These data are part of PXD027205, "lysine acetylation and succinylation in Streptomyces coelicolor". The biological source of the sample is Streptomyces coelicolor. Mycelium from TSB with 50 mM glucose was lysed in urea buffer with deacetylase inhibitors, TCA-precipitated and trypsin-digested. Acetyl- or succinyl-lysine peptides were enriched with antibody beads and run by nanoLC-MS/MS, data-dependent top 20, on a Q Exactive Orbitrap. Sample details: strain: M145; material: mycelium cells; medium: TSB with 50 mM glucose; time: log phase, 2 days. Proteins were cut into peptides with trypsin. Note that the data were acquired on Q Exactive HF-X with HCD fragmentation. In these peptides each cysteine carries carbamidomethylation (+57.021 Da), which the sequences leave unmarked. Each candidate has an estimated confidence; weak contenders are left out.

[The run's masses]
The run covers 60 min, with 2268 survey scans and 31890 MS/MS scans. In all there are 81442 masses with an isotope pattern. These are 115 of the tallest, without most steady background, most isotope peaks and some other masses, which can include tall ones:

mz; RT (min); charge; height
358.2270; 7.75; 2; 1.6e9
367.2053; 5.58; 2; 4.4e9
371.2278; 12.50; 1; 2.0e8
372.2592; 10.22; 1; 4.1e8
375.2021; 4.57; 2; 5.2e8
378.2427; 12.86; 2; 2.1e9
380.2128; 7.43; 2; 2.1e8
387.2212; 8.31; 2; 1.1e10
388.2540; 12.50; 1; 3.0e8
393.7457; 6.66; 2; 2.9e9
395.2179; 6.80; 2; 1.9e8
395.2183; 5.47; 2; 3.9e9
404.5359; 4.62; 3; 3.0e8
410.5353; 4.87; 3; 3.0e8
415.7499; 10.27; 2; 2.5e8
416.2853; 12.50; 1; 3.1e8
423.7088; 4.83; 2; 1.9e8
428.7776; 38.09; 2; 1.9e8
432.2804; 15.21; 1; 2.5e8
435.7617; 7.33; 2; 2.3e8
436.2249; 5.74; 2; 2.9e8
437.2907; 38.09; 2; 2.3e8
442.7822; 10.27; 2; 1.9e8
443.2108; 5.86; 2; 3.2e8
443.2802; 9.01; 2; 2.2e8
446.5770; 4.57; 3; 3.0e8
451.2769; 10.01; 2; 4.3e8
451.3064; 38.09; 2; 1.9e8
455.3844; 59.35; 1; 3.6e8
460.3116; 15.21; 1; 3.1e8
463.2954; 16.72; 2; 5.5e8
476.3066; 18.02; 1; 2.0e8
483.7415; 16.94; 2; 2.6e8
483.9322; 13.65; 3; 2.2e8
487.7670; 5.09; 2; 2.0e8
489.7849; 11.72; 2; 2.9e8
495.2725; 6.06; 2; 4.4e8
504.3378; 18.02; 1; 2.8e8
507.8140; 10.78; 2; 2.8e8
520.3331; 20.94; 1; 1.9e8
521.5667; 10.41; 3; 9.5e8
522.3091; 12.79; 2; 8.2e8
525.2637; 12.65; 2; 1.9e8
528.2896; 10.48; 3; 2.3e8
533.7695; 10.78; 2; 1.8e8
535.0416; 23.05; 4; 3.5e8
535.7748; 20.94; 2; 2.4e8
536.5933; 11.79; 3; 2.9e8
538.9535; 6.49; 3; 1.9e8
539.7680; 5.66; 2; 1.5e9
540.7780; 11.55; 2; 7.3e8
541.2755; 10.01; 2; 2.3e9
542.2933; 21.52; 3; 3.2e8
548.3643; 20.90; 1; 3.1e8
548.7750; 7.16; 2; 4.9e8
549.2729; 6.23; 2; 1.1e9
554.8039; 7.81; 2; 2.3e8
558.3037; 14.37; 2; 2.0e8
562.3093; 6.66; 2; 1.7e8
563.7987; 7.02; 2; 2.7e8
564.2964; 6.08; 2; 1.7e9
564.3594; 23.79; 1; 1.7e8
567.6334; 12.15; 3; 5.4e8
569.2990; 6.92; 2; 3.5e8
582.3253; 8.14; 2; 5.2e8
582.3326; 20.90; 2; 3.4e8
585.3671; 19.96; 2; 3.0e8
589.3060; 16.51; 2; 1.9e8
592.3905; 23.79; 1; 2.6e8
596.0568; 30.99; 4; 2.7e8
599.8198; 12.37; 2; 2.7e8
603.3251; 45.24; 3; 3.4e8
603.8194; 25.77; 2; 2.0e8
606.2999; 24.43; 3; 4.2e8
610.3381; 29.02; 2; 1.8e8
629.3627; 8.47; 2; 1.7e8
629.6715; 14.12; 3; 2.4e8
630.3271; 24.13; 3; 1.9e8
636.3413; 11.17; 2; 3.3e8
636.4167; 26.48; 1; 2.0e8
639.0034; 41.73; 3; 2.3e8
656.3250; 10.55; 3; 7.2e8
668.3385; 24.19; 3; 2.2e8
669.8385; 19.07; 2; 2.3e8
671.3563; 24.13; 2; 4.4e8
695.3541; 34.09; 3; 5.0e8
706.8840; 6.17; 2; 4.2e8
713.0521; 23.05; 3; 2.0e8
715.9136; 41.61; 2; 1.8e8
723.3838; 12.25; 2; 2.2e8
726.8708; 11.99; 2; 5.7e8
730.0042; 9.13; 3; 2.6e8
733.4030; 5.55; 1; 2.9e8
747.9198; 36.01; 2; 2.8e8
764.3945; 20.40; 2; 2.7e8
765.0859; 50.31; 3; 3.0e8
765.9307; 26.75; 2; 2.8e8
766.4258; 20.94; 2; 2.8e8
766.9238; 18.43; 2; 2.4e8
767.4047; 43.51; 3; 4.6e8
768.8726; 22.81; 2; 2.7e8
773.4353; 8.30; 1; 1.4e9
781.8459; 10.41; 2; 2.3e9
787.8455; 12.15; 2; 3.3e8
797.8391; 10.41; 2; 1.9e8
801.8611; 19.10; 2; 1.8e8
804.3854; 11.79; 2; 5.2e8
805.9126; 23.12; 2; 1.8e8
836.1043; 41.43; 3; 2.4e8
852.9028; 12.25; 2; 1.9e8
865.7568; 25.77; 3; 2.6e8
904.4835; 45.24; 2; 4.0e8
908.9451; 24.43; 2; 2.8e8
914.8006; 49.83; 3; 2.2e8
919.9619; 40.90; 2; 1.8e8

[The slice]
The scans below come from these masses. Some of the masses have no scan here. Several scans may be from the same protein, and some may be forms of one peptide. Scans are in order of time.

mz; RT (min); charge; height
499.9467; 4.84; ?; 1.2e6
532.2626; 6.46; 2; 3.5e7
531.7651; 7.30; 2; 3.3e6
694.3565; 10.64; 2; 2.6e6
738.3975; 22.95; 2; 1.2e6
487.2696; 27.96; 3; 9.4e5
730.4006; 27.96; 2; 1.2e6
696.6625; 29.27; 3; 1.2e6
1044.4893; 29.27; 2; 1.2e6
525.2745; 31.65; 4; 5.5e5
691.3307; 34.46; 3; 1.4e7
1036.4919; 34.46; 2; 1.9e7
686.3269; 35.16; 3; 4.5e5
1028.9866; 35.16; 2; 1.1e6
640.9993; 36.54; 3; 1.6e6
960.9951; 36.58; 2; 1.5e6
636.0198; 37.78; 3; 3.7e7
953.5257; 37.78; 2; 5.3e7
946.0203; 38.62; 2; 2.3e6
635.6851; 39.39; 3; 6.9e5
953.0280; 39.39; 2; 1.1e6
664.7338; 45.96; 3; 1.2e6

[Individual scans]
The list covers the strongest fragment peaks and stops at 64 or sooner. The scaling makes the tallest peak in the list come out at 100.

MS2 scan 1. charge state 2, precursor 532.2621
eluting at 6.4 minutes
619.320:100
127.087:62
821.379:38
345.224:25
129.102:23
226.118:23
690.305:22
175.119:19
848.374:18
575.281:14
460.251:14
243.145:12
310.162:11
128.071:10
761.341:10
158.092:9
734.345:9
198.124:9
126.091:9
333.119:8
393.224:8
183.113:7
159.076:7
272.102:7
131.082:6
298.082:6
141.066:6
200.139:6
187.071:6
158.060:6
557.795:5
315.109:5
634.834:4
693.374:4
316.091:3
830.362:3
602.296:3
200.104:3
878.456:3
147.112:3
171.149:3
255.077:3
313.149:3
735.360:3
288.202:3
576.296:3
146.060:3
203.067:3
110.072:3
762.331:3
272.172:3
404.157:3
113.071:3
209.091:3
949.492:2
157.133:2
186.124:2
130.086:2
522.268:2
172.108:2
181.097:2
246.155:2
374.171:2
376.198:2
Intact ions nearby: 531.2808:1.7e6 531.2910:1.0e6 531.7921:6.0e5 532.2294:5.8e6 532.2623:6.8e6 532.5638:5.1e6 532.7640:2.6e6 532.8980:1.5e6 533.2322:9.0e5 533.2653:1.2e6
Proposed sequence: AK(+43.01)SDPEFAR
Match confidence: high, 85%
Protein: Tryptophan synthase beta chain (trpB, O05625)
Assigned peaks: 158.09 is y1-NH3, 175.12 is y1, 226.12 is b2-NH3, 243.15 is b2, 246.16 is y2, 310.16 is y5++, 313.15 is b3-NH3, 374.17 is PEF internal, 376.20 is y3-NH3, 393.22 is y3, 522.27 is y4, 602.30 is y5-NH3, 619.32 is y5, 734.35 is y6, 821.38 is y7

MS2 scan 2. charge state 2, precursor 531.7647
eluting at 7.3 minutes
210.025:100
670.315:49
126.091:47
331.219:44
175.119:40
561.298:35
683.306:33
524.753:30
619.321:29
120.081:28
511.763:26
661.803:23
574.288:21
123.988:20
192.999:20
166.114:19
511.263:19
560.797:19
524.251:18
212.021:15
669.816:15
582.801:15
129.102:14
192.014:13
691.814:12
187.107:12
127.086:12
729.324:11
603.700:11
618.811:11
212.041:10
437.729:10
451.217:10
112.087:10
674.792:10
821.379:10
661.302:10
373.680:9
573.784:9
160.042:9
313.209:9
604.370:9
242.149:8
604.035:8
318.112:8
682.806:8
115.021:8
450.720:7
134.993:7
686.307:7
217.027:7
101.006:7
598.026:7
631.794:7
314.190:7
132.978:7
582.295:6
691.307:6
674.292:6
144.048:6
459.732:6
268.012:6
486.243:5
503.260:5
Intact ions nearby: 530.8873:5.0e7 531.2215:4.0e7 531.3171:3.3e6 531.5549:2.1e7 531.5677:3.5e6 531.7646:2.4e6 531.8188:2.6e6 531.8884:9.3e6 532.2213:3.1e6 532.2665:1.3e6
Proposed sequence: AK(+42.01)SDPEFAR
Match confidence: low, 45%
Protein: Tryptophan synthase beta chain (trpB, O05625), if the peptide is right
Assigned peaks: 112.09 is imm(R-NH3), 120.08 is imm(F), 126.09 is imm(K(ac)-NH3), 175.12 is y1, 242.15 is b2, 619.32 is y5, 821.38 is y7

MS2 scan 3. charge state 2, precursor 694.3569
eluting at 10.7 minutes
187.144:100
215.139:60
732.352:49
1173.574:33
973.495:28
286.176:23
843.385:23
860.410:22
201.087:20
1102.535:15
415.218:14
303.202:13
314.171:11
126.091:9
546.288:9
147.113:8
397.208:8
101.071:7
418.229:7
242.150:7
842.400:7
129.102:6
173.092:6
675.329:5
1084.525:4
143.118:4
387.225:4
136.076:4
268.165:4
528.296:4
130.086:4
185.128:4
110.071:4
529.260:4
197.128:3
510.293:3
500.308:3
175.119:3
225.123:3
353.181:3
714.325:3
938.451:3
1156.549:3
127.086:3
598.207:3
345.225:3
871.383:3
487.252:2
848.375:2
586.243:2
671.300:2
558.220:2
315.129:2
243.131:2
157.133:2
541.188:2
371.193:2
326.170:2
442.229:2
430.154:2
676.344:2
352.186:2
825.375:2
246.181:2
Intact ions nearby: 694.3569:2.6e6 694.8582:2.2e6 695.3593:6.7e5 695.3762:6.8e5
Proposed sequence: not identified

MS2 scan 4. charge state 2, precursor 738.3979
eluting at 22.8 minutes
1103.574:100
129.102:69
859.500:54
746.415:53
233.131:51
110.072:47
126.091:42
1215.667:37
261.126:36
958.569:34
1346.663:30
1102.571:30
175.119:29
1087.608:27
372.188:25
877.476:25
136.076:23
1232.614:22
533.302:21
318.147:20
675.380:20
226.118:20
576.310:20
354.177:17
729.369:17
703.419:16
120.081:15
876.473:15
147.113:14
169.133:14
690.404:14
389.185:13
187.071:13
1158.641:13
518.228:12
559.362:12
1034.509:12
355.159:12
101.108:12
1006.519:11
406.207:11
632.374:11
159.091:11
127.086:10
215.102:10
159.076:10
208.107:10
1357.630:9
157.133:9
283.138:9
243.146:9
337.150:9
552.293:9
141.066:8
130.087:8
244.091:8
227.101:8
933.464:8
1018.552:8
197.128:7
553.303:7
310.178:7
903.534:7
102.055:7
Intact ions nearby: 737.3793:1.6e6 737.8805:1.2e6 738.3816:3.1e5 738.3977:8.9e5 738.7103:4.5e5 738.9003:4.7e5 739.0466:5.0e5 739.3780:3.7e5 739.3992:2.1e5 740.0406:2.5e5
Proposed sequence: M(+15.99)LGAEVIAVK(+42.01)SGSR
Match confidence: very high, 99%
Protein: Tryptophan synthase beta chain (trpB, O05625)
Assigned peaks: 102.06 is imm(E), 126.09 is imm(K(ac)-NH3), 175.12 is y1, 197.13 is b2-CH4SO, 233.13 is a2, 261.13 is b2, 318.15 is b3, 389.19 is b4, 406.21 is y4, 518.23 is b5, 576.31 is y5, 675.38 is y6, 746.42 is y7, 859.50 is y8, 958.57 is y9, 1087.61 is y10, 1158.64 is y11, 1215.67 is y12

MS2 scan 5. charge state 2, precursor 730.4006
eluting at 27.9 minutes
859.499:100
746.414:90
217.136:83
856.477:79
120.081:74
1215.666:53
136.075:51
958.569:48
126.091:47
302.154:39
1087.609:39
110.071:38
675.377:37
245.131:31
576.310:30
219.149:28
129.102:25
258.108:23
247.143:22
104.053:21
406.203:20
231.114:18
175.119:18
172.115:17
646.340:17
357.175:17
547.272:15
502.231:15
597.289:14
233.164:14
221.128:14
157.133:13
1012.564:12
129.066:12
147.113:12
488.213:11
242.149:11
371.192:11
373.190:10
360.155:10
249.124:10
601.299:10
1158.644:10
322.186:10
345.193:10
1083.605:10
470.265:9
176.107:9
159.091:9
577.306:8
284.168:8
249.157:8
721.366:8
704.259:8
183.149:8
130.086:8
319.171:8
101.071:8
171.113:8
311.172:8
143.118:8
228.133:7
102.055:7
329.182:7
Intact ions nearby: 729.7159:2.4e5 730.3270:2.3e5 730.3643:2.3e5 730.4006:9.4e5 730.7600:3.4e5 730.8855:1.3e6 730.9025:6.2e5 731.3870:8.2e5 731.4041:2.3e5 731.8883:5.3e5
Against scan 4, this peptide measures about 15.99 Da lighter. The peaks in common include that scan's y5, y6, y7, y8, y9, y10, y11 and y12. Shifted by that mass: scan 4's b2 to 245.13, b3 to 302.15, b4 to 373.19, b5 to 502.23.
Proposed sequence: MLGAEVIAVK(+42.01)SGSR
Match confidence: very high, 99%
Protein: Tryptophan synthase beta chain (trpB, O05625)
Assigned peaks: 101.07 is GA-CO internal, 102.06 is imm(E), 104.05 is imm(M), 126.09 is imm(K(ac)-NH3), 129.07 is GA internal, 143.12 is imm(K(ac)), 171.11 is LG internal, 175.12 is y1, 217.14 is a2, 242.15 is LGA internal, 245.13 is b2, 258.11 is GAE internal, 302.15 is b3, 319.17 is y3, 345.19 is a4, 357.18 is GAEV internal, 371.19 is LGAE internal, 373.19 is b4, 406.20 is y4, 502.23 is b5, 576.31 is y5, 601.30 is b6, 675.38 is y6, 746.41 is y7, 859.50 is y8, 958.57 is y9, 1087.61 is y10, 1158.64 is y11, 1215.67 is y12

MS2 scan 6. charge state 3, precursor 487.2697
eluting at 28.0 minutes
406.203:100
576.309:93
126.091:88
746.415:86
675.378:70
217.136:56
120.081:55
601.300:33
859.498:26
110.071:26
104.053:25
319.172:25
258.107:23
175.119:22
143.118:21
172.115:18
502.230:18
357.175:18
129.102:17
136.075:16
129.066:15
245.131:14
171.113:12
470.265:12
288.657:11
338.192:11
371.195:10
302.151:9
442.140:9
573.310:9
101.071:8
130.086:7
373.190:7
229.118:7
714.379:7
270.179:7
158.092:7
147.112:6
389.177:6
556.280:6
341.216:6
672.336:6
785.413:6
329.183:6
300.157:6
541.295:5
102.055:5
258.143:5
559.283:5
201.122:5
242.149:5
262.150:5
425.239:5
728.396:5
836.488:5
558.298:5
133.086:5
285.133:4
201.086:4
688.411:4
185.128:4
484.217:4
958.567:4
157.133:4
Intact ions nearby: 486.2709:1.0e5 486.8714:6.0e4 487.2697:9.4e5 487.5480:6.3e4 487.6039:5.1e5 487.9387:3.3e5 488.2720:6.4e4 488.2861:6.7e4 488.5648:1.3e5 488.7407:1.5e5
Same neutral mass as scan 5, in a different charge state and at about the same time. The peaks in common include scan 5's y1, y3, y4, y5, y6, y7, y8 and y9.
Proposed sequence: MLGAEVIAVK(+42.01)SGSR
Match confidence: very high, 99%
Protein: Tryptophan synthase beta chain (trpB, O05625)
Assigned peaks: 101.07 is GA-CO internal, 102.06 is imm(E), 104.05 is imm(M), 126.09 is imm(K(ac)-NH3), 129.07 is GA internal, 143.12 is imm(K(ac)), 157.13 is IA-CO internal, 158.09 is y1-NH3, 171.11 is LG internal, 175.12 is y1, 185.13 is IA internal, 201.09 is AE internal, 201.12 is EV-CO internal, 217.14 is a2, 229.12 is EV internal, 242.15 is LGA internal, 245.13 is b2, 258.11 is GAE internal, 258.14 is K(+42.01)S internal, 262.15 is y2, 270.18 is VK(+42.01) internal, 288.66 is y5++, 300.16 is AEV internal, 302.15 is b3, 319.17 is y3, 329.18 is y6-H2O++, 338.19 is y6++, 341.22 is AVK(+42.01) internal, 357.18 is GAEV internal, 373.19 is b4, 389.18 is y4-NH3, 406.20 is y4, 484.22 is b5-H2O, 502.23 is b5, 558.30 is y5-H2O, 559.28 is y5-NH3, 576.31 is y5, 601.30 is b6, 675.38 is y6, 714.38 is b7, 746.42 is y7, 859.50 is y8, 958.57 is y9

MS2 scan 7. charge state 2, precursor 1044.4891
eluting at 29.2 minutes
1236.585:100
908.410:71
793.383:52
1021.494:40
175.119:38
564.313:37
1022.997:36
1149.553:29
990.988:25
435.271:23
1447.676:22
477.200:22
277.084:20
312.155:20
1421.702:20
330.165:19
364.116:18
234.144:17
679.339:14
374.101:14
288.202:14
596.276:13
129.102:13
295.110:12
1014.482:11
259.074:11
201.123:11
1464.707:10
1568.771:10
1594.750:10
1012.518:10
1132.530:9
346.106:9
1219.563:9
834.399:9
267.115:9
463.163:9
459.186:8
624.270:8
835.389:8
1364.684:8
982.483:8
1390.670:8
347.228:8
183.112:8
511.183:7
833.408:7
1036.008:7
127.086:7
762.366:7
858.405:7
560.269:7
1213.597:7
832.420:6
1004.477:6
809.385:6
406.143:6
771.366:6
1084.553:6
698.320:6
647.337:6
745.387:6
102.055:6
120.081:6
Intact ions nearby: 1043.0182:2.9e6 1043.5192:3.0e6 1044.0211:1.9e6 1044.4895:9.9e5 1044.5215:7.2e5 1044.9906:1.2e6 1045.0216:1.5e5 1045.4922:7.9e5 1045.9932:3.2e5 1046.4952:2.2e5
Proposed sequence: LSEM(+15.99)FGK(+43.01)SQIDNDEFLR
Match confidence: high, 90%
Protein: Penicillin acylase (SCO3184, Q8CJX4)
Assigned peaks: 102.06 is imm(E), 120.08 is imm(F), 175.12 is y1, 183.11 is b2-H2O, 201.12 is b2, 259.07 is EM(+15.99)-H2O internal, 267.12 is M(+15.99)F-CO internal, 277.08 is EM(+15.99) internal, 288.20 is y2, 295.11 is M(+15.99)F internal, 312.16 is b3-H2O, 330.17 is b3, 346.11 is SEM(+15.99)-H2O internal, 364.12 is SEM(+15.99) internal, 435.27 is y3, 459.19 is b4-H2O, 477.20 is b4, 511.18 is SEM(+15.99)F internal, 560.27 is b5-CH4SO, 564.31 is y4, 596.28 is a5, 624.27 is b5, 679.34 is y5, 793.38 is y6, 908.41 is y7, 1021.49 is y8, 1132.53 is y9-NH3, 1149.55 is y9, 1219.56 is y10-NH3, 1236.59 is y10, 1390.67 is y11-NH3, 1447.68 is y12-NH3, 1464.71 is y12, 1594.75 is y13-NH3

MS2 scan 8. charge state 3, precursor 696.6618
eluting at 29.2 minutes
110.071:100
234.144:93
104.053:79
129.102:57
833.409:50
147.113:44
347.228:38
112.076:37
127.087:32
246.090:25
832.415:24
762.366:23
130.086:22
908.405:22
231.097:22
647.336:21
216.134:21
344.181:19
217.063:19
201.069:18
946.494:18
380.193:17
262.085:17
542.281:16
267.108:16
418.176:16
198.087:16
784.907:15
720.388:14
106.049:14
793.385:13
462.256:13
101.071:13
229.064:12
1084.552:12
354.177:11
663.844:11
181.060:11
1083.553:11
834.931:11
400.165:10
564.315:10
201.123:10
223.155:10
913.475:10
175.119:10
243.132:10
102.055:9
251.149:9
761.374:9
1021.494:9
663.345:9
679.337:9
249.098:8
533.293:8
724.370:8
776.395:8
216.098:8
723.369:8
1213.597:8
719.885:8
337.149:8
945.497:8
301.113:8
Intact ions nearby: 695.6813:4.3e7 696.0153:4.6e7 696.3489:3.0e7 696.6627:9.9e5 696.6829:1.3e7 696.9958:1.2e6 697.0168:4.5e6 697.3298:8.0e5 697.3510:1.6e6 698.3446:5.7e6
Proposed sequence: LSEM(+15.99)FGK(+42.01)SQIDNDEFLR via the M+1 peak
Match confidence: moderate, 75%
Protein: Penicillin acylase (SCO3184, Q8CJX4), if the peptide is right
Assigned peaks: 101.07 is imm(Q), 102.06 is imm(E), 104.05 is imm(M), 175.12 is y1, 201.12 is b2, 564.32 is y4, 679.34 is y5, 793.39 is y6, 908.41 is y7, 1021.49 is y8

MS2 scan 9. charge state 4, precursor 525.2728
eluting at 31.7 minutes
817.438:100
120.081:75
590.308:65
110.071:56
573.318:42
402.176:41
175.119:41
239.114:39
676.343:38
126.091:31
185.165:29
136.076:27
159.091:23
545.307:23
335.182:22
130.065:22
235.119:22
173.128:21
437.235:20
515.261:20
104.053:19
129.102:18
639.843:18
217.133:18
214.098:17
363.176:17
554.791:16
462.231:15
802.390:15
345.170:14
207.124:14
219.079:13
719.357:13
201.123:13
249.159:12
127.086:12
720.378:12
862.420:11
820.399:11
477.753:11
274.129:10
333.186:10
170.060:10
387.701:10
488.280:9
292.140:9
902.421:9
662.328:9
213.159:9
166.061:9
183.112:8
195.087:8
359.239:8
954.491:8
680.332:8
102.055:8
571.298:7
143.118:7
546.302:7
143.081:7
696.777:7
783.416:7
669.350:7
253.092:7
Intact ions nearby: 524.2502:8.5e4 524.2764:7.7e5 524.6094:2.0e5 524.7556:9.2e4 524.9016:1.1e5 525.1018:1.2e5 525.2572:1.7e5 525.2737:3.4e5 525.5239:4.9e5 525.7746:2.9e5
Proposed sequence: THYLFGTVAGPHPFPAMVR
Match confidence: very high, 99%
Protein: Tryptophan synthase beta chain (trpB, O05625)
Assigned peaks: 104.05 is imm(M), 110.07 is imm(H), 120.08 is imm(F), 136.08 is imm(Y), 173.13 is TV-CO internal, 175.12 is y1, 183.11 is TV-H2O internal, 201.12 is TV internal, 207.12 is PH-CO internal, 235.12 is PH internal, 239.11 is b2, 292.14 is GPH internal, 363.18 is AGPH internal, 402.18 is b3, 477.75 is y8++, 515.26 is b4, 554.79 is y10++, 573.32 is y5, 590.31 is y11++, 639.84 is y12++, 662.33 is b5, 719.36 is b6, 720.38 is y6, 802.39 is b7-H2O, 817.44 is y7, 820.40 is b7, 954.49 is y8

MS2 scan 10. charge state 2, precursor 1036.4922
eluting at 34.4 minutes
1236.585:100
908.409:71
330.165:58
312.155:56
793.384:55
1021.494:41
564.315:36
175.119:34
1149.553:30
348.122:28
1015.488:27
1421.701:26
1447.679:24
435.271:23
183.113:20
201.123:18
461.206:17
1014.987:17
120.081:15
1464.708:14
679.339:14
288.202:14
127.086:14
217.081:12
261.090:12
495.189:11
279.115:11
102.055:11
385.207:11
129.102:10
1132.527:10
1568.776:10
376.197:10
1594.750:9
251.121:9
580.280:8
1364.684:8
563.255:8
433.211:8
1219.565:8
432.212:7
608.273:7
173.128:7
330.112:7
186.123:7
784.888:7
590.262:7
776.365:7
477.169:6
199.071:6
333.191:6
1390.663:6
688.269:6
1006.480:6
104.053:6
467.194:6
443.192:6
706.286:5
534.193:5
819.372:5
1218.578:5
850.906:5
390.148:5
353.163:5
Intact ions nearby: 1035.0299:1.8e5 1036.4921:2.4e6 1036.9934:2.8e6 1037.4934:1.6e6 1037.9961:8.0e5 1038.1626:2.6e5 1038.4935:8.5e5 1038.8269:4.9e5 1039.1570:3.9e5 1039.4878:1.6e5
Relative to scan 7, the neutral mass is about 15.99 Da lighter. Recurring here: that scan's y4, y5, y6, y7, y8, y9, y10 and y12. Moved by the same mass: that scan's b4 to 461.21, b5 to 608.27.
Proposed sequence: LSEMFGK(+43.01)SQIDNDEFLR
Match confidence: high, 90%
Protein: Penicillin acylase (SCO3184, Q8CJX4)
Assigned peaks: 102.06 is imm(E), 104.05 is imm(M), 120.08 is imm(F), 173.13 is a2, 175.12 is y1, 183.11 is b2-H2O, 199.07 is SE-H2O internal, 201.12 is b2, 217.08 is SE internal, 251.12 is MF-CO internal, 261.09 is EM internal, 279.12 is MF internal, 288.20 is y2, 312.16 is b3-H2O, 330.11 is SEM-H2O internal, 330.17 is b3, 348.12 is SEM internal, 376.20 is FGK(+43.01) internal, 433.21 is a4, 435.27 is y3, 443.19 is b4-H2O, 461.21 is b4, 495.19 is SEMF internal, 564.32 is y4, 580.28 is a5, 590.26 is b5-H2O, 608.27 is b5, 679.34 is y5, 793.38 is y6, 908.41 is y7, 1021.49 is y8, 1132.53 is y9-NH3, 1149.55 is y9, 1218.58 is y10-H2O, 1219.57 is y10-NH3, 1236.59 is y10, 1390.66 is y11-NH3, 1447.68 is y12-NH3, 1464.71 is y12, 1594.75 is y13-NH3

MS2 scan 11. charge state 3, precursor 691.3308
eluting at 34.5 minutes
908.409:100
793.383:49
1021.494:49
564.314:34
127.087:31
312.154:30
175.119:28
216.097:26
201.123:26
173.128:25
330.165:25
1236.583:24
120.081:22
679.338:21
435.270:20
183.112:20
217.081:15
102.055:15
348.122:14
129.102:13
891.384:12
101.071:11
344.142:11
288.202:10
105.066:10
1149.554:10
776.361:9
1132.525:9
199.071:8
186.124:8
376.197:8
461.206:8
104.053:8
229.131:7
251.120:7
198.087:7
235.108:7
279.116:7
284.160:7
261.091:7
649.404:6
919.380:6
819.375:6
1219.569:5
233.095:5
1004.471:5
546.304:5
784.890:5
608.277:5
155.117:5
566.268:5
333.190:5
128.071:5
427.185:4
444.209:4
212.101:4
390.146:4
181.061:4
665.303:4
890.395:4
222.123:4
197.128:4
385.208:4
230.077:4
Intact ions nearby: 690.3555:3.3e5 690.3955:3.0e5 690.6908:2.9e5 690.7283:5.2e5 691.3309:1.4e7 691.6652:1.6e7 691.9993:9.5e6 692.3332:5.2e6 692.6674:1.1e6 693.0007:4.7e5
Proposed sequence: LSEMFGK(+42.01)SQIDNDEFLR via the M+1 peak
Match confidence: very high, 99%
Protein: Penicillin acylase (SCO3184, Q8CJX4)
Assigned peaks: 101.07 is imm(Q), 102.06 is imm(E), 104.05 is imm(M), 120.08 is imm(F), 173.13 is a2, 175.12 is y1, 183.11 is b2-H2O, 198.09 is SQ-H2O internal, 199.07 is SE-H2O internal, 201.12 is b2, 216.10 is SQ internal, 217.08 is SE internal, 230.08 is DN internal, 233.10 is EM-CO internal, 251.12 is MF-CO internal, 261.09 is EM internal, 279.12 is MF internal, 288.20 is y2, 312.15 is b3-H2O, 330.17 is b3, 348.12 is SEM internal, 435.27 is y3, 444.21 is SQID internal, 461.21 is b4, 546.30 is y4-H2O, 564.31 is y4, 608.28 is b5, 679.34 is y5, 776.36 is y6-NH3, 793.38 is y6, 890.40 is y7-H2O, 891.38 is y7-NH3, 908.41 is y7, 1004.47 is y8-NH3, 1021.49 is y8, 1132.53 is y9-NH3, 1149.55 is y9, 1236.58 is y10

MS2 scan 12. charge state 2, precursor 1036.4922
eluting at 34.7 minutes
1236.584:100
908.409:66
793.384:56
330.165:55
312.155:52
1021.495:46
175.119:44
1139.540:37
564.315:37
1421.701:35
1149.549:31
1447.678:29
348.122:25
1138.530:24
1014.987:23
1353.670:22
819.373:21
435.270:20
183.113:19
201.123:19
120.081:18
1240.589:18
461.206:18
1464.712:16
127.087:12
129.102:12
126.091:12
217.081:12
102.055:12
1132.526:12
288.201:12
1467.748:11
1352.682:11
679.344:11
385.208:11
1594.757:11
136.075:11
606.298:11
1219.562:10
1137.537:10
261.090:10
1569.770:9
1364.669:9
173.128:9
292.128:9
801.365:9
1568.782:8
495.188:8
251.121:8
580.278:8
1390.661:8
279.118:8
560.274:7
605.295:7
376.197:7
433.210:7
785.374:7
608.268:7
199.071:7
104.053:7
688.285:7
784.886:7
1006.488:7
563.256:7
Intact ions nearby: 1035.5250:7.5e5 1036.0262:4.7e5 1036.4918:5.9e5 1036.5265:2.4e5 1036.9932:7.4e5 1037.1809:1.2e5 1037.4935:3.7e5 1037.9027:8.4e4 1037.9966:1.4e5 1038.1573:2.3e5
Same precursor as scan 10 and at about the same time. Recurring here: scan 10's y4, y5, y6, y7, y8, y9, y10 and y12.
Proposed sequence: LSEMFGK(+43.01)SQIDNDEFLR
Match confidence: high, 90%
Protein: Penicillin acylase (SCO3184, Q8CJX4)
Assigned peaks: 102.06 is imm(E), 104.05 is imm(M), 120.08 is imm(F), 173.13 is a2, 175.12 is y1, 183.11 is b2-H2O, 199.07 is SE-H2O internal, 201.12 is b2, 217.08 is SE internal, 251.12 is MF-CO internal, 261.09 is EM internal, 279.12 is MF internal, 288.20 is y2, 312.16 is b3-H2O, 330.17 is b3, 348.12 is SEM internal, 376.20 is FGK(+43.01) internal, 433.21 is a4, 435.27 is y3, 461.21 is b4, 495.19 is SEMF internal, 564.32 is y4, 580.28 is a5, 608.27 is b5, 679.34 is y5, 793.38 is y6, 908.41 is y7, 1021.50 is y8, 1132.53 is y9-NH3, 1149.55 is y9, 1219.56 is y10-NH3, 1236.58 is y10, 1390.66 is y11-NH3, 1447.68 is y12-NH3, 1464.71 is y12, 1594.76 is y13-NH3

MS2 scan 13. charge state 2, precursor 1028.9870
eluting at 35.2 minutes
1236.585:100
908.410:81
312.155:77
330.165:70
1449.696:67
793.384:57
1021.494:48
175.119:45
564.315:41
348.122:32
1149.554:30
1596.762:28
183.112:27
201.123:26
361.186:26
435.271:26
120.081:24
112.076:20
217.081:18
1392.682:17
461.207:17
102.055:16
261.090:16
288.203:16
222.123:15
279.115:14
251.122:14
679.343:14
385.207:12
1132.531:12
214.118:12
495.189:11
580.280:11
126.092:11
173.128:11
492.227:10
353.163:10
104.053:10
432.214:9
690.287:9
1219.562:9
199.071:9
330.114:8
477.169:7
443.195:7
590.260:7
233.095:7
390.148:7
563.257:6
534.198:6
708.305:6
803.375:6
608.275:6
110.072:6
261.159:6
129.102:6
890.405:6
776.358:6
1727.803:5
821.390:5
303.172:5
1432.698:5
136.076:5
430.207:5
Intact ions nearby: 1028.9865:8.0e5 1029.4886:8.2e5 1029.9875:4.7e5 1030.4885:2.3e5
Compared with scan 10, the neutral mass is about 15.01 Da lighter. Recurring here: that scan's y1, y2, y3, y4, y5, y6, y8 and y10. Moved by the same mass: scan 10's y12 to 1449.70.
Proposed sequence: LSEMFGK(+27.99)SQIDNDEFLR
Match confidence: high, 90%
Protein: Penicillin acylase (SCO3184, Q8CJX4)
Assigned peaks: 102.06 is imm(E), 104.05 is imm(M), 120.08 is imm(F), 173.13 is a2, 175.12 is y1, 183.11 is b2-H2O, 199.07 is SE-H2O internal, 201.12 is b2, 214.12 is GK(+27.99) internal, 217.08 is SE internal, 233.10 is EM-CO internal, 251.12 is MF-CO internal, 261.09 is EM internal, 261.16 is FL internal, 279.12 is MF internal, 288.20 is y2, 312.16 is b3-H2O, 330.11 is SEM-H2O internal, 330.17 is b3, 348.12 is SEM internal, 361.19 is FGK(+27.99) internal, 435.27 is y3, 443.20 is b4-H2O, 461.21 is b4, 492.23 is MFGK(+27.99) internal, 495.19 is SEMF internal, 564.32 is y4, 580.28 is a5, 590.26 is b5-H2O, 608.28 is b5, 679.34 is y5, 776.36 is y6-NH3, 793.38 is y6, 803.38 is b7-H2O, 821.39 is b7, 890.41 is b8-H2O, 908.41 is b8, 1021.49 is y8, 1132.53 is b10-NH3, 1149.55 is b10, 1219.56 is y10-NH3, 1236.59 is y10, 1392.68 is y11, 1449.70 is y12, 1596.76 is y13, 1727.80 is y14

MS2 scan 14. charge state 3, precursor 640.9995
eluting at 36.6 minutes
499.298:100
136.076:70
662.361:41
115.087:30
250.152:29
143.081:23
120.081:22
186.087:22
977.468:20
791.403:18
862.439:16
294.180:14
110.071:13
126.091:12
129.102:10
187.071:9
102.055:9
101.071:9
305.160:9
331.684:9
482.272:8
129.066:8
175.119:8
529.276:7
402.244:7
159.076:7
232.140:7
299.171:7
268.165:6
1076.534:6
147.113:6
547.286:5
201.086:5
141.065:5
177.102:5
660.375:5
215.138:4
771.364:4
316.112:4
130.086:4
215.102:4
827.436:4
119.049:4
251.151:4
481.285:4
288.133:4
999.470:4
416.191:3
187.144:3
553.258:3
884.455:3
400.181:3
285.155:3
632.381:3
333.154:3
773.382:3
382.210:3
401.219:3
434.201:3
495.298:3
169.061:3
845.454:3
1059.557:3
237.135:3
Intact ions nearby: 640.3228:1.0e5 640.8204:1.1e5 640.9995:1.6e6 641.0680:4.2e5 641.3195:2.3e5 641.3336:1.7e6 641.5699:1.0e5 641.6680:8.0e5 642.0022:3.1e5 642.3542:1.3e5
Proposed sequence: GAGFTLLGQVDAEYPK(+42.01)GR
Match confidence: very high, 99%
Protein: N-acetyltransferase domain-containing protein (SCO2353, Q9KY37)
Assigned peaks: 101.07 is a2, 102.06 is imm(E), 120.08 is imm(F), 126.09 is imm(K(ac)-NH3), 129.07 is b2, 136.08 is imm(Y), 159.08 is DA-CO internal, 175.12 is y1, 186.09 is b3, 187.07 is DA internal, 187.14 is TL-CO internal, 201.09 is AE internal, 215.10 is VD internal, 215.14 is TL internal, 232.14 is y2, 250.15 is y4++, 268.17 is PK(+42.01) internal, 285.16 is GQV internal, 299.17 is LGQ internal, 305.16 is a4, 316.11 is DAE internal, 331.68 is y5++, 333.15 is b4, 400.18 is GQVD internal, 402.24 is y3, 416.19 is b5-H2O, 434.20 is b5, 481.29 is y4-H2O, 482.27 is y4-NH3, 499.30 is y4, 529.28 is b6-H2O, 547.29 is b6, 660.38 is b7, 662.36 is y5, 791.40 is y6, 827.44 is b9-H2O, 845.45 is b9, 862.44 is y7, 977.47 is y8, 1076.53 is y9

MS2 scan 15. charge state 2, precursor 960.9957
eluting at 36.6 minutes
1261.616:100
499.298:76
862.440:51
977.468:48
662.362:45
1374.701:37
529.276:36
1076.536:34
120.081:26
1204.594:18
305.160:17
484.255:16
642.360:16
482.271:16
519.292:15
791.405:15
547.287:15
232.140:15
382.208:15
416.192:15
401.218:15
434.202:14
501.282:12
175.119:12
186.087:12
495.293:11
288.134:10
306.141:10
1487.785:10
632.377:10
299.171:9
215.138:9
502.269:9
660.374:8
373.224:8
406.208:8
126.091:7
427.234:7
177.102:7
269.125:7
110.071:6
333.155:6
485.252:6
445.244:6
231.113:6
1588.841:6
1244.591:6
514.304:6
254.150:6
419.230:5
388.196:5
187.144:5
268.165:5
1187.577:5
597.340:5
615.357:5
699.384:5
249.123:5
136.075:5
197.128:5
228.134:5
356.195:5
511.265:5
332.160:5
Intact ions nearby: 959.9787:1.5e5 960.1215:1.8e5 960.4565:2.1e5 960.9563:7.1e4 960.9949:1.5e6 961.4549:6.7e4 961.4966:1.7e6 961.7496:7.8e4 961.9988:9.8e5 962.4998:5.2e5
Same neutral mass as scan 14, at another charge and at about the same time. The peaks in common include scan 14's y1, y2, y4, y5, y6, y7, y8 and y9.
Proposed sequence: GAGFTLLGQVDAEYPK(+42.01)GR
Match confidence: very high, 99%
Protein: N-acetyltransferase domain-containing protein (SCO2353, Q9KY37)
Assigned peaks: 120.08 is imm(F), 126.09 is imm(K(ac)-NH3), 136.08 is imm(Y), 175.12 is y1, 186.09 is b3, 187.14 is TL-CO internal, 197.13 is TL-H2O internal, 215.14 is TL internal, 228.13 is QV internal, 231.11 is FT-H2O internal, 232.14 is y2, 249.12 is FT internal, 268.17 is PK(+42.01) internal, 299.17 is LGQ internal, 305.16 is a4, 333.16 is b4, 406.21 is a5, 416.19 is b5-H2O, 419.23 is GFTL internal, 434.20 is b5, 482.27 is y4-NH3, 499.30 is y4, 519.29 is a6, 529.28 is b6-H2O, 547.29 is b6, 632.38 is a7, 642.36 is b7-H2O, 660.37 is b7, 662.36 is y5, 699.38 is b8-H2O, 791.41 is y6, 862.44 is y7, 977.47 is y8, 1076.54 is y9, 1187.58 is y10-NH3, 1204.59 is y10, 1244.59 is y11-NH3, 1261.62 is y11, 1374.70 is y12, 1487.79 is y13, 1588.84 is y14

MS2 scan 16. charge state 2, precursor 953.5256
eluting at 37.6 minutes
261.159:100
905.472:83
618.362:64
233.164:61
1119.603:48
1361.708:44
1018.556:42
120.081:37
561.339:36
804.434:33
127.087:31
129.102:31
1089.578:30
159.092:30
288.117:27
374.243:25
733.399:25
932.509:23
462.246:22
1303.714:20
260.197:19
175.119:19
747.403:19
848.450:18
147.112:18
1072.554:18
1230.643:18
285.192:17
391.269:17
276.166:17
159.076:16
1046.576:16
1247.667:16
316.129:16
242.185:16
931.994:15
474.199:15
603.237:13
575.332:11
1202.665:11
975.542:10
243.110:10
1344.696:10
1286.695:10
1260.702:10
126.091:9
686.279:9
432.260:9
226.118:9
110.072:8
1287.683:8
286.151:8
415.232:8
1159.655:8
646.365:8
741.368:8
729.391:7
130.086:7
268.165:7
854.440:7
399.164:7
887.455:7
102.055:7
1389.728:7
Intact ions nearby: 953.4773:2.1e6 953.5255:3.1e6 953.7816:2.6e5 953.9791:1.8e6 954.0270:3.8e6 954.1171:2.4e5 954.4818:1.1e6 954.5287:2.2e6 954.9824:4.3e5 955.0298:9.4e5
Proposed sequence: LFLK(+43.01)NQTLGTEGPGFLK
Match confidence: high, 90%
Protein: Penicillin acylase (SCO3184, Q8CJX4)
Assigned peaks: 102.06 is imm(E), 120.08 is imm(F), 129.10 is y1-H2O, 130.09 is y1-NH3, 147.11 is y1, 159.08 is GT internal, 233.16 is a2, 242.19 is y2-H2O, 243.11 is NQ internal, 260.20 is y2, 261.16 is b2, 285.19 is LK(+43.01) internal, 286.15 is K(+43.01)N internal, 288.12 is GTE internal, 374.24 is b3, 415.23 is PGFL internal, 432.26 is FLK(+43.01) internal, 561.34 is y5, 618.36 is y6, 729.39 is y7-H2O, 747.40 is y7, 848.45 is y8, 887.46 is y9-H2O, 905.47 is y9, 1018.56 is y10, 1119.60 is y11, 1159.66 is b10, 1230.64 is y12-NH3, 1247.67 is y12, 1361.71 is y13

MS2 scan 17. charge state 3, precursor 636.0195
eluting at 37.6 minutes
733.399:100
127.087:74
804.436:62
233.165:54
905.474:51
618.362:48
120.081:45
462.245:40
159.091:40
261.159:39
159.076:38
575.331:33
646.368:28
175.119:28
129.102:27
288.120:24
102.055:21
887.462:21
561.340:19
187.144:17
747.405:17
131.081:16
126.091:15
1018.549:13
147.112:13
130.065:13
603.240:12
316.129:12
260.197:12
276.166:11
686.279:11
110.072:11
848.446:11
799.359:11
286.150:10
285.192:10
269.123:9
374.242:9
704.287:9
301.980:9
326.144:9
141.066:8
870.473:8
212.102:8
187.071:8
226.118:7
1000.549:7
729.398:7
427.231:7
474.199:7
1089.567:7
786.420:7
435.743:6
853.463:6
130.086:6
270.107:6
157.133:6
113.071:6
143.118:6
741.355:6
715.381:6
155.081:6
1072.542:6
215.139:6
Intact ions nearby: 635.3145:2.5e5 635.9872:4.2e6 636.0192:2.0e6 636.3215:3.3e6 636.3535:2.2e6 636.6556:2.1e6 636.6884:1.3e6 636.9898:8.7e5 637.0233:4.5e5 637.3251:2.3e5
Proposed sequence: LFLK(+42.01)NQTLGTEGPGFLK via the M+1 peak
Match confidence: low, 60%
Also possible: LFLK(+42.01)N(+0.98)QTLGTEGPGFLK, very low, 30%; LFLK(+42.01)NQ(+0.98)TLGTEGPGFLK, very low, 5%
The extra dalton could be deamidation or an isotope peak.
Protein: Penicillin acylase (SCO3184, Q8CJX4)
Assigned peaks, assuming the first: 102.06 is imm(E), 120.08 is imm(F), 126.09 is imm(K(ac)-NH3), 129.10 is y1-H2O, 130.09 is y1-NH3, 143.12 is imm(K(ac)), 147.11 is y1, 212.10 is GPG internal, 233.17 is a2, 260.20 is y2, 261.16 is b2, 270.11 is GTE-H2O internal, 288.12 is GTE internal, 374.24 is b3, 435.74 is b7-NH3++, 561.34 is y5, 618.36 is y6, 729.40 is y7-H2O, 747.41 is y7, 848.45 is y8, 870.47 is b7-NH3, 887.46 is y9-H2O, 905.47 is y9, 1000.55 is y10-H2O, 1018.55 is y10

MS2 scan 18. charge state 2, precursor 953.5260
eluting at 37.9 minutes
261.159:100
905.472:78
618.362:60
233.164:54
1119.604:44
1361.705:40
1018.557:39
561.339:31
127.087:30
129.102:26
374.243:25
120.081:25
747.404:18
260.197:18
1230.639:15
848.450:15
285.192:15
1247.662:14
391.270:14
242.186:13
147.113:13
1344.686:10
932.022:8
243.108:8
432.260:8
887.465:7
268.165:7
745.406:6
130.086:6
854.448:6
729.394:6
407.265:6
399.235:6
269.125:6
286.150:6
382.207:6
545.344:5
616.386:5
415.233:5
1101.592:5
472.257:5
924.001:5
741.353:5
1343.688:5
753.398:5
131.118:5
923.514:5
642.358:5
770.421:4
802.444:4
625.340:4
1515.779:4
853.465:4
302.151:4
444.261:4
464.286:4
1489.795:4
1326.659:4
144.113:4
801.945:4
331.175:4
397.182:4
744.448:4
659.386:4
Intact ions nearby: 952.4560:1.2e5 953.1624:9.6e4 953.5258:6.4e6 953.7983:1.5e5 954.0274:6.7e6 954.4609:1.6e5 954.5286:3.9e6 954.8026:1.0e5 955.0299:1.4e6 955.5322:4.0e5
The same precursor as scan 16 and at about the same time. The peaks in common include that scan's y6, y7, y8, y9, y10, y11, y12 and y13.
Proposed sequence: LFLK(+43.01)NQTLGTEGPGFLK
Match confidence: high, 90%
Protein: Penicillin acylase (SCO3184, Q8CJX4)
Assigned peaks: 120.08 is imm(F), 129.10 is y1-H2O, 130.09 is y1-NH3, 147.11 is y1, 233.16 is a2, 242.19 is y2-H2O, 243.11 is NQ internal, 260.20 is y2, 261.16 is b2, 285.19 is LK(+43.01) internal, 286.15 is K(+43.01)N internal, 302.15 is PGF internal, 374.24 is b3, 399.24 is LK(+43.01)N internal, 407.27 is y3, 415.23 is PGFL internal, 432.26 is FLK(+43.01) internal, 464.29 is y4, 545.34 is b4, 561.34 is y5, 618.36 is y6, 642.36 is b5-NH3, 659.39 is b5, 729.39 is y7-H2O, 747.40 is y7, 770.42 is b6-NH3, 848.45 is y8, 887.47 is y9-H2O, 905.47 is y9, 1018.56 is y10, 1101.59 is y11-H2O, 1119.60 is y11, 1230.64 is y12-NH3, 1247.66 is y12, 1343.69 is y13-H2O, 1344.69 is y13-NH3, 1361.71 is y13, 1515.78 is y14-NH3

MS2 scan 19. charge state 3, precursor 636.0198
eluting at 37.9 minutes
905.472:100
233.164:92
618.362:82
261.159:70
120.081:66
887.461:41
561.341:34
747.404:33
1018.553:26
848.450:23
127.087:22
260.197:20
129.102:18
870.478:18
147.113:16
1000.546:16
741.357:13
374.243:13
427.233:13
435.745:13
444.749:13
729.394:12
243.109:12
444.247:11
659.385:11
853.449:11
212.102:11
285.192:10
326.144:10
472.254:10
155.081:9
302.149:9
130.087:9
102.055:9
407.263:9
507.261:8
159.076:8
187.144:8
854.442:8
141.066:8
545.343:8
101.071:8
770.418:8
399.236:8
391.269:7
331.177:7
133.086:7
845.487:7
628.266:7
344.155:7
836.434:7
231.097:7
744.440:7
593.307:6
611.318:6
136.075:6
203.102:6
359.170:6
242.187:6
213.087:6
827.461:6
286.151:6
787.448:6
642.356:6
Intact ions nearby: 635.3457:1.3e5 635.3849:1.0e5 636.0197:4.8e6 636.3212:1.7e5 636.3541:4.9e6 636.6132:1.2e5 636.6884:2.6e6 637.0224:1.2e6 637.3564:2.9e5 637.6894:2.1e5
The same neutral mass as scan 18, in a different charge state and at about the same time. The peaks in common include that scan's y2, y3, y5, y6, y7, y8, y9 and y10.
Proposed sequence: LFLK(+43.01)NQTLGTEGPGFLK
Match confidence: high, 90%
Protein: Penicillin acylase (SCO3184, Q8CJX4)
Assigned peaks: 101.07 is imm(Q), 102.06 is imm(E), 120.08 is imm(F), 127.09 is GP-CO internal, 129.10 is y1-H2O, 130.09 is y1-NH3, 141.07 is GT-H2O internal, 147.11 is y1, 155.08 is GP internal, 159.08 is GT internal, 203.10 is TE-CO internal, 212.10 is GPG internal, 213.09 is TE-H2O internal, 231.10 is TE internal, 233.16 is a2, 242.19 is y2-H2O, 243.11 is NQ internal, 260.20 is y2, 261.16 is b2, 285.19 is LK(+43.01) internal, 286.15 is K(+43.01)N internal, 302.15 is PGF internal, 326.14 is NQT-H2O internal, 344.16 is NQT internal, 359.17 is GPGF internal, 374.24 is b3, 399.24 is LK(+43.01)N internal, 407.26 is y3, 435.75 is b7-H2O++, 444.75 is b7++, 545.34 is b4, 561.34 is y5, 618.36 is y6, 642.36 is b5-NH3, 659.39 is b5, 729.39 is y7-H2O, 747.40 is y7, 770.42 is b6-NH3, 787.45 is b6, 848.45 is y8, 870.48 is b7-H2O, 887.46 is y9-H2O, 905.47 is y9, 1000.55 is y10-H2O, 1018.55 is y10

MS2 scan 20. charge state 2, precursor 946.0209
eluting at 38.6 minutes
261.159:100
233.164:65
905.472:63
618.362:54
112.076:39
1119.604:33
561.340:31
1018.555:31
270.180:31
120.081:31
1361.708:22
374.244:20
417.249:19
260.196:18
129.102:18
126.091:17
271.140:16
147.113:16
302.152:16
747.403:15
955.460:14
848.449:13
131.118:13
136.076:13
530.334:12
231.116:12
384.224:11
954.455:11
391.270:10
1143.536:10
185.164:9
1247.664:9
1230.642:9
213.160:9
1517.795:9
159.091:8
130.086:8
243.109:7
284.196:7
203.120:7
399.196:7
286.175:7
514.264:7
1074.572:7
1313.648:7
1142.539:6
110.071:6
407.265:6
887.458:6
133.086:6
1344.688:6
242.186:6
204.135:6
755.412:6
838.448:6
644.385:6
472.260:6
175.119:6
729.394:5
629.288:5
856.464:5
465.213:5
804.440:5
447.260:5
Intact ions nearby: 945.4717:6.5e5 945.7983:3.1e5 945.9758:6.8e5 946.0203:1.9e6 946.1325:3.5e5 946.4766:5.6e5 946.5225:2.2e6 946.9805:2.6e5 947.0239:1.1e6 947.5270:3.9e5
Against scan 16, the neutral mass is about 15.01 Da lighter. The peaks in common include that scan's y6, y7, y8, y9, y10, y11, y12 and y13.
Proposed sequence: LFLK(+27.99)NQTLGTEGPGFLK
Match confidence: high, 90%
Protein: Penicillin acylase (SCO3184, Q8CJX4)
Assigned peaks: 120.08 is imm(F), 129.10 is y1-H2O, 130.09 is y1-NH3, 147.11 is y1, 233.16 is a2, 242.19 is y2-H2O, 243.11 is NQ internal, 260.20 is y2, 261.16 is b2, 270.18 is LK(+27.99) internal, 271.14 is K(+27.99)N internal, 302.15 is PGF internal, 374.24 is b3, 384.22 is LK(+27.99)N internal, 399.20 is K(+27.99)NQ internal, 407.27 is y3, 417.25 is FLK(+27.99) internal, 447.26 is y4-NH3, 530.33 is b4, 561.34 is y5, 618.36 is y6, 729.39 is y7-H2O, 747.40 is y7, 755.41 is b6-NH3, 848.45 is y8, 856.46 is b7-NH3, 887.46 is y9-H2O, 905.47 is y9, 1018.56 is y10, 1119.60 is y11, 1230.64 is y12-NH3, 1247.66 is y12, 1344.69 is y13-NH3, 1361.71 is y13, 1517.80 is y14

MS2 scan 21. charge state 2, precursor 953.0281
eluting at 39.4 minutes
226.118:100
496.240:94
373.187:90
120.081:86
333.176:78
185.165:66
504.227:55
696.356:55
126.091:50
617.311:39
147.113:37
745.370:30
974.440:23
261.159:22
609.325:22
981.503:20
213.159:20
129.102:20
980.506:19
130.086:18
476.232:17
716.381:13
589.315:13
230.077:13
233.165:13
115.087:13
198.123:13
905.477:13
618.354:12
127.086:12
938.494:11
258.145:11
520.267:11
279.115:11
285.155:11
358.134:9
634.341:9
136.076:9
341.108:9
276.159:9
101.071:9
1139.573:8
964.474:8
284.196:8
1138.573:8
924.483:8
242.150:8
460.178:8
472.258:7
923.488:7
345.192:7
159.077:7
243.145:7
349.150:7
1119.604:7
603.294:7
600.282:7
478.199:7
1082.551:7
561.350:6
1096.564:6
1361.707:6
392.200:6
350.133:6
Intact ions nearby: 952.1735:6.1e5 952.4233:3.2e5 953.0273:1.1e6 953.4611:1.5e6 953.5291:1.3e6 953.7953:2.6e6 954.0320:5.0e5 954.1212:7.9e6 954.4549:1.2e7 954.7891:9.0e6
Compared with scan 16, the neutral mass is about 1.00 Da lighter. Recurring here: scan 16's b2, y1, y6, y9, y11 and y13.
Proposed sequence: LFLK(+42.01)NQTLGTEGPGFLK
Match confidence: high, 90%
Protein: Penicillin acylase (SCO3184, Q8CJX4)
Assigned peaks: 101.07 is imm(Q), 120.08 is imm(F), 126.09 is imm(K(ac)-NH3), 129.10 is y1-H2O, 130.09 is y1-NH3, 147.11 is y1, 233.17 is a2, 243.15 is b2-H2O, 261.16 is b2, 618.35 is y6, 905.48 is y9, 1119.60 is y11, 1361.71 is y13

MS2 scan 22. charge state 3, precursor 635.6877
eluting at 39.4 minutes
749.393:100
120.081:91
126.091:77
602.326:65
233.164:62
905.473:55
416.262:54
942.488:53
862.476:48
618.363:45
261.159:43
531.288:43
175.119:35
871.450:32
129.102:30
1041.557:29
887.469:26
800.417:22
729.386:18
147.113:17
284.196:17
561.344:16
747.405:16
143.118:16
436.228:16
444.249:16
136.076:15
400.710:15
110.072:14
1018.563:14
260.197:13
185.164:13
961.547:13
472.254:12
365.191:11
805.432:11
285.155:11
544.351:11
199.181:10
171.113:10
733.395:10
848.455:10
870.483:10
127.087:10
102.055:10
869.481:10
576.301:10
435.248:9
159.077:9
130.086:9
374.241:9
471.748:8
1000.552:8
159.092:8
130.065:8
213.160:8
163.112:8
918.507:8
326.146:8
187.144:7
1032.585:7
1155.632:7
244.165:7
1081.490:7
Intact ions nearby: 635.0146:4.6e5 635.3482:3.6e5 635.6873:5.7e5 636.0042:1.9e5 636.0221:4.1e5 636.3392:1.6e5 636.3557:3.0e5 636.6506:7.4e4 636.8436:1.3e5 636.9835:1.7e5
Same neutral mass as scan 21, in a different charge state and at about the same time. Recurring here: scan 21's b2, y1, y6 and y9.
Proposed sequence: LFLK(+42.01)NQTLGTEGPGFLK
Match confidence: very high, 99%
Protein: Penicillin acylase (SCO3184, Q8CJX4)
Assigned peaks: 102.06 is imm(E), 120.08 is imm(F), 126.09 is imm(K(ac)-NH3), 129.10 is y1-H2O, 130.09 is y1-NH3, 143.12 is imm(K(ac)), 147.11 is y1, 233.16 is a2, 260.20 is y2, 261.16 is b2, 374.24 is b3, 435.25 is b7-H2O++, 444.25 is b7++, 544.35 is b4, 561.34 is y5, 618.36 is y6, 729.39 is y7-H2O, 747.41 is y7, 848.46 is y8, 869.48 is b7-H2O, 870.48 is b7-NH3, 871.45 is b16-NH3++, 887.47 is y9-H2O, 905.47 is y9, 1000.55 is y10-H2O, 1018.56 is y10

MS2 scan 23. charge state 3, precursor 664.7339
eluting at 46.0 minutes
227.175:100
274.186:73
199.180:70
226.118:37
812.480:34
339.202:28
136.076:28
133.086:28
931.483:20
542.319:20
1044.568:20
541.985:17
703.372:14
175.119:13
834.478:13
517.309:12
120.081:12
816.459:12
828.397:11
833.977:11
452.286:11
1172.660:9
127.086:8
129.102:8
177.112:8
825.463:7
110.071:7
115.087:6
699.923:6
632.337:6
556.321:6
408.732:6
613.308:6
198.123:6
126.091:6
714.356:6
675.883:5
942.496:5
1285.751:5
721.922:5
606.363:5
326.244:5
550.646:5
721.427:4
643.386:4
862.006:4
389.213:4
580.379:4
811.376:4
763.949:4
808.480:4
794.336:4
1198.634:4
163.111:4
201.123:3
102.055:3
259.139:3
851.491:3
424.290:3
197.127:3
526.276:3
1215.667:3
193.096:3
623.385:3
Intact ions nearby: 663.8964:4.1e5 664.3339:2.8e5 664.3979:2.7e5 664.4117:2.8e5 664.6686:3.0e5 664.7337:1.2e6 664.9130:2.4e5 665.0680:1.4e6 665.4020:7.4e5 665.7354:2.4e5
Proposed sequence: unassigned

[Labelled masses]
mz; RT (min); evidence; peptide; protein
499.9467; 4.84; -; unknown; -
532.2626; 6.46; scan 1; AK(+43.01)SDPEFAR; trpB
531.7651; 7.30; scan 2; AK(+42.01)SDPEFAR (only a guess); trpB, if the peptide is right
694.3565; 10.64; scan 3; unknown; -
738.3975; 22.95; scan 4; M(+15.99)LGAEVIAVK(+42.01)SGSR; trpB
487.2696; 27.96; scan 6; MLGAEVIAVK(+42.01)SGSR; trpB
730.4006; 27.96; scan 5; MLGAEVIAVK(+42.01)SGSR; trpB
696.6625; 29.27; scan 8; LSEM(+15.99)FGK(+42.01)SQIDNDEFLR via the M+1 peak (uncertain); Penicillin acylase (Q8CJX4), if the peptide is right
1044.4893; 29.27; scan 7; LSEM(+15.99)FGK(+43.01)SQIDNDEFLR; Penicillin acylase (Q8CJX4)
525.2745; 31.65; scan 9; THYLFGTVAGPHPFPAMVR; trpB
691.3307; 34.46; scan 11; LSEMFGK(+42.01)SQIDNDEFLR via the M+1 peak; Penicillin acylase (Q8CJX4)
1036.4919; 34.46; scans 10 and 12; LSEMFGK(+43.01)SQIDNDEFLR; Penicillin acylase (Q8CJX4)
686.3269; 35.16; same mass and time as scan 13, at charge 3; LSEMFGK(+27.99)SQIDNDEFLR; Penicillin acylase (Q8CJX4)
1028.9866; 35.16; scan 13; LSEMFGK(+27.99)SQIDNDEFLR; Penicillin acylase (Q8CJX4)
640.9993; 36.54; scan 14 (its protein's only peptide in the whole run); GAGFTLLGQVDAEYPK(+42.01)GR; N-acetyltransferase domain-containing protein (Q9KY37) (rests on one peptide)
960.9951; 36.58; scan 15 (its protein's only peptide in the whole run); GAGFTLLGQVDAEYPK(+42.01)GR; N-acetyltransferase domain-containing protein (Q9KY37) (rests on one peptide)
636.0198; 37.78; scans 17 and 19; LFLK(+43.01)NQTLGTEGPGFLK; Penicillin acylase (Q8CJX4)
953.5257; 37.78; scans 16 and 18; LFLK(+43.01)NQTLGTEGPGFLK; Penicillin acylase (Q8CJX4)
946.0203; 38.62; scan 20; LFLK(+27.99)NQTLGTEGPGFLK; Penicillin acylase (Q8CJX4)
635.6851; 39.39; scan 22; LFLK(+42.01)NQTLGTEGPGFLK; Penicillin acylase (Q8CJX4)
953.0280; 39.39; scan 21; LFLK(+42.01)NQTLGTEGPGFLK; Penicillin acylase (Q8CJX4)
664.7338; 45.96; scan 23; unknown; -

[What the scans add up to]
- Scans 1, 4, 5, 6 and 9: 3 peptides of Tryptophan synthase beta chain (trpB, O05625). These scans cover residues 47-55, 164-177 and 197-215 of its 427 residues. Scan 2 may belong here too.
- Scans 7, 10, 11, 12, 13, 16, 17, 18, 19, 20, 21 and 22: 2 peptides of Penicillin acylase (SCO3184, Q8CJX4). These scans cover residues 120-136 and 821-837 of its 936 residues. Scan 8 may belong here too.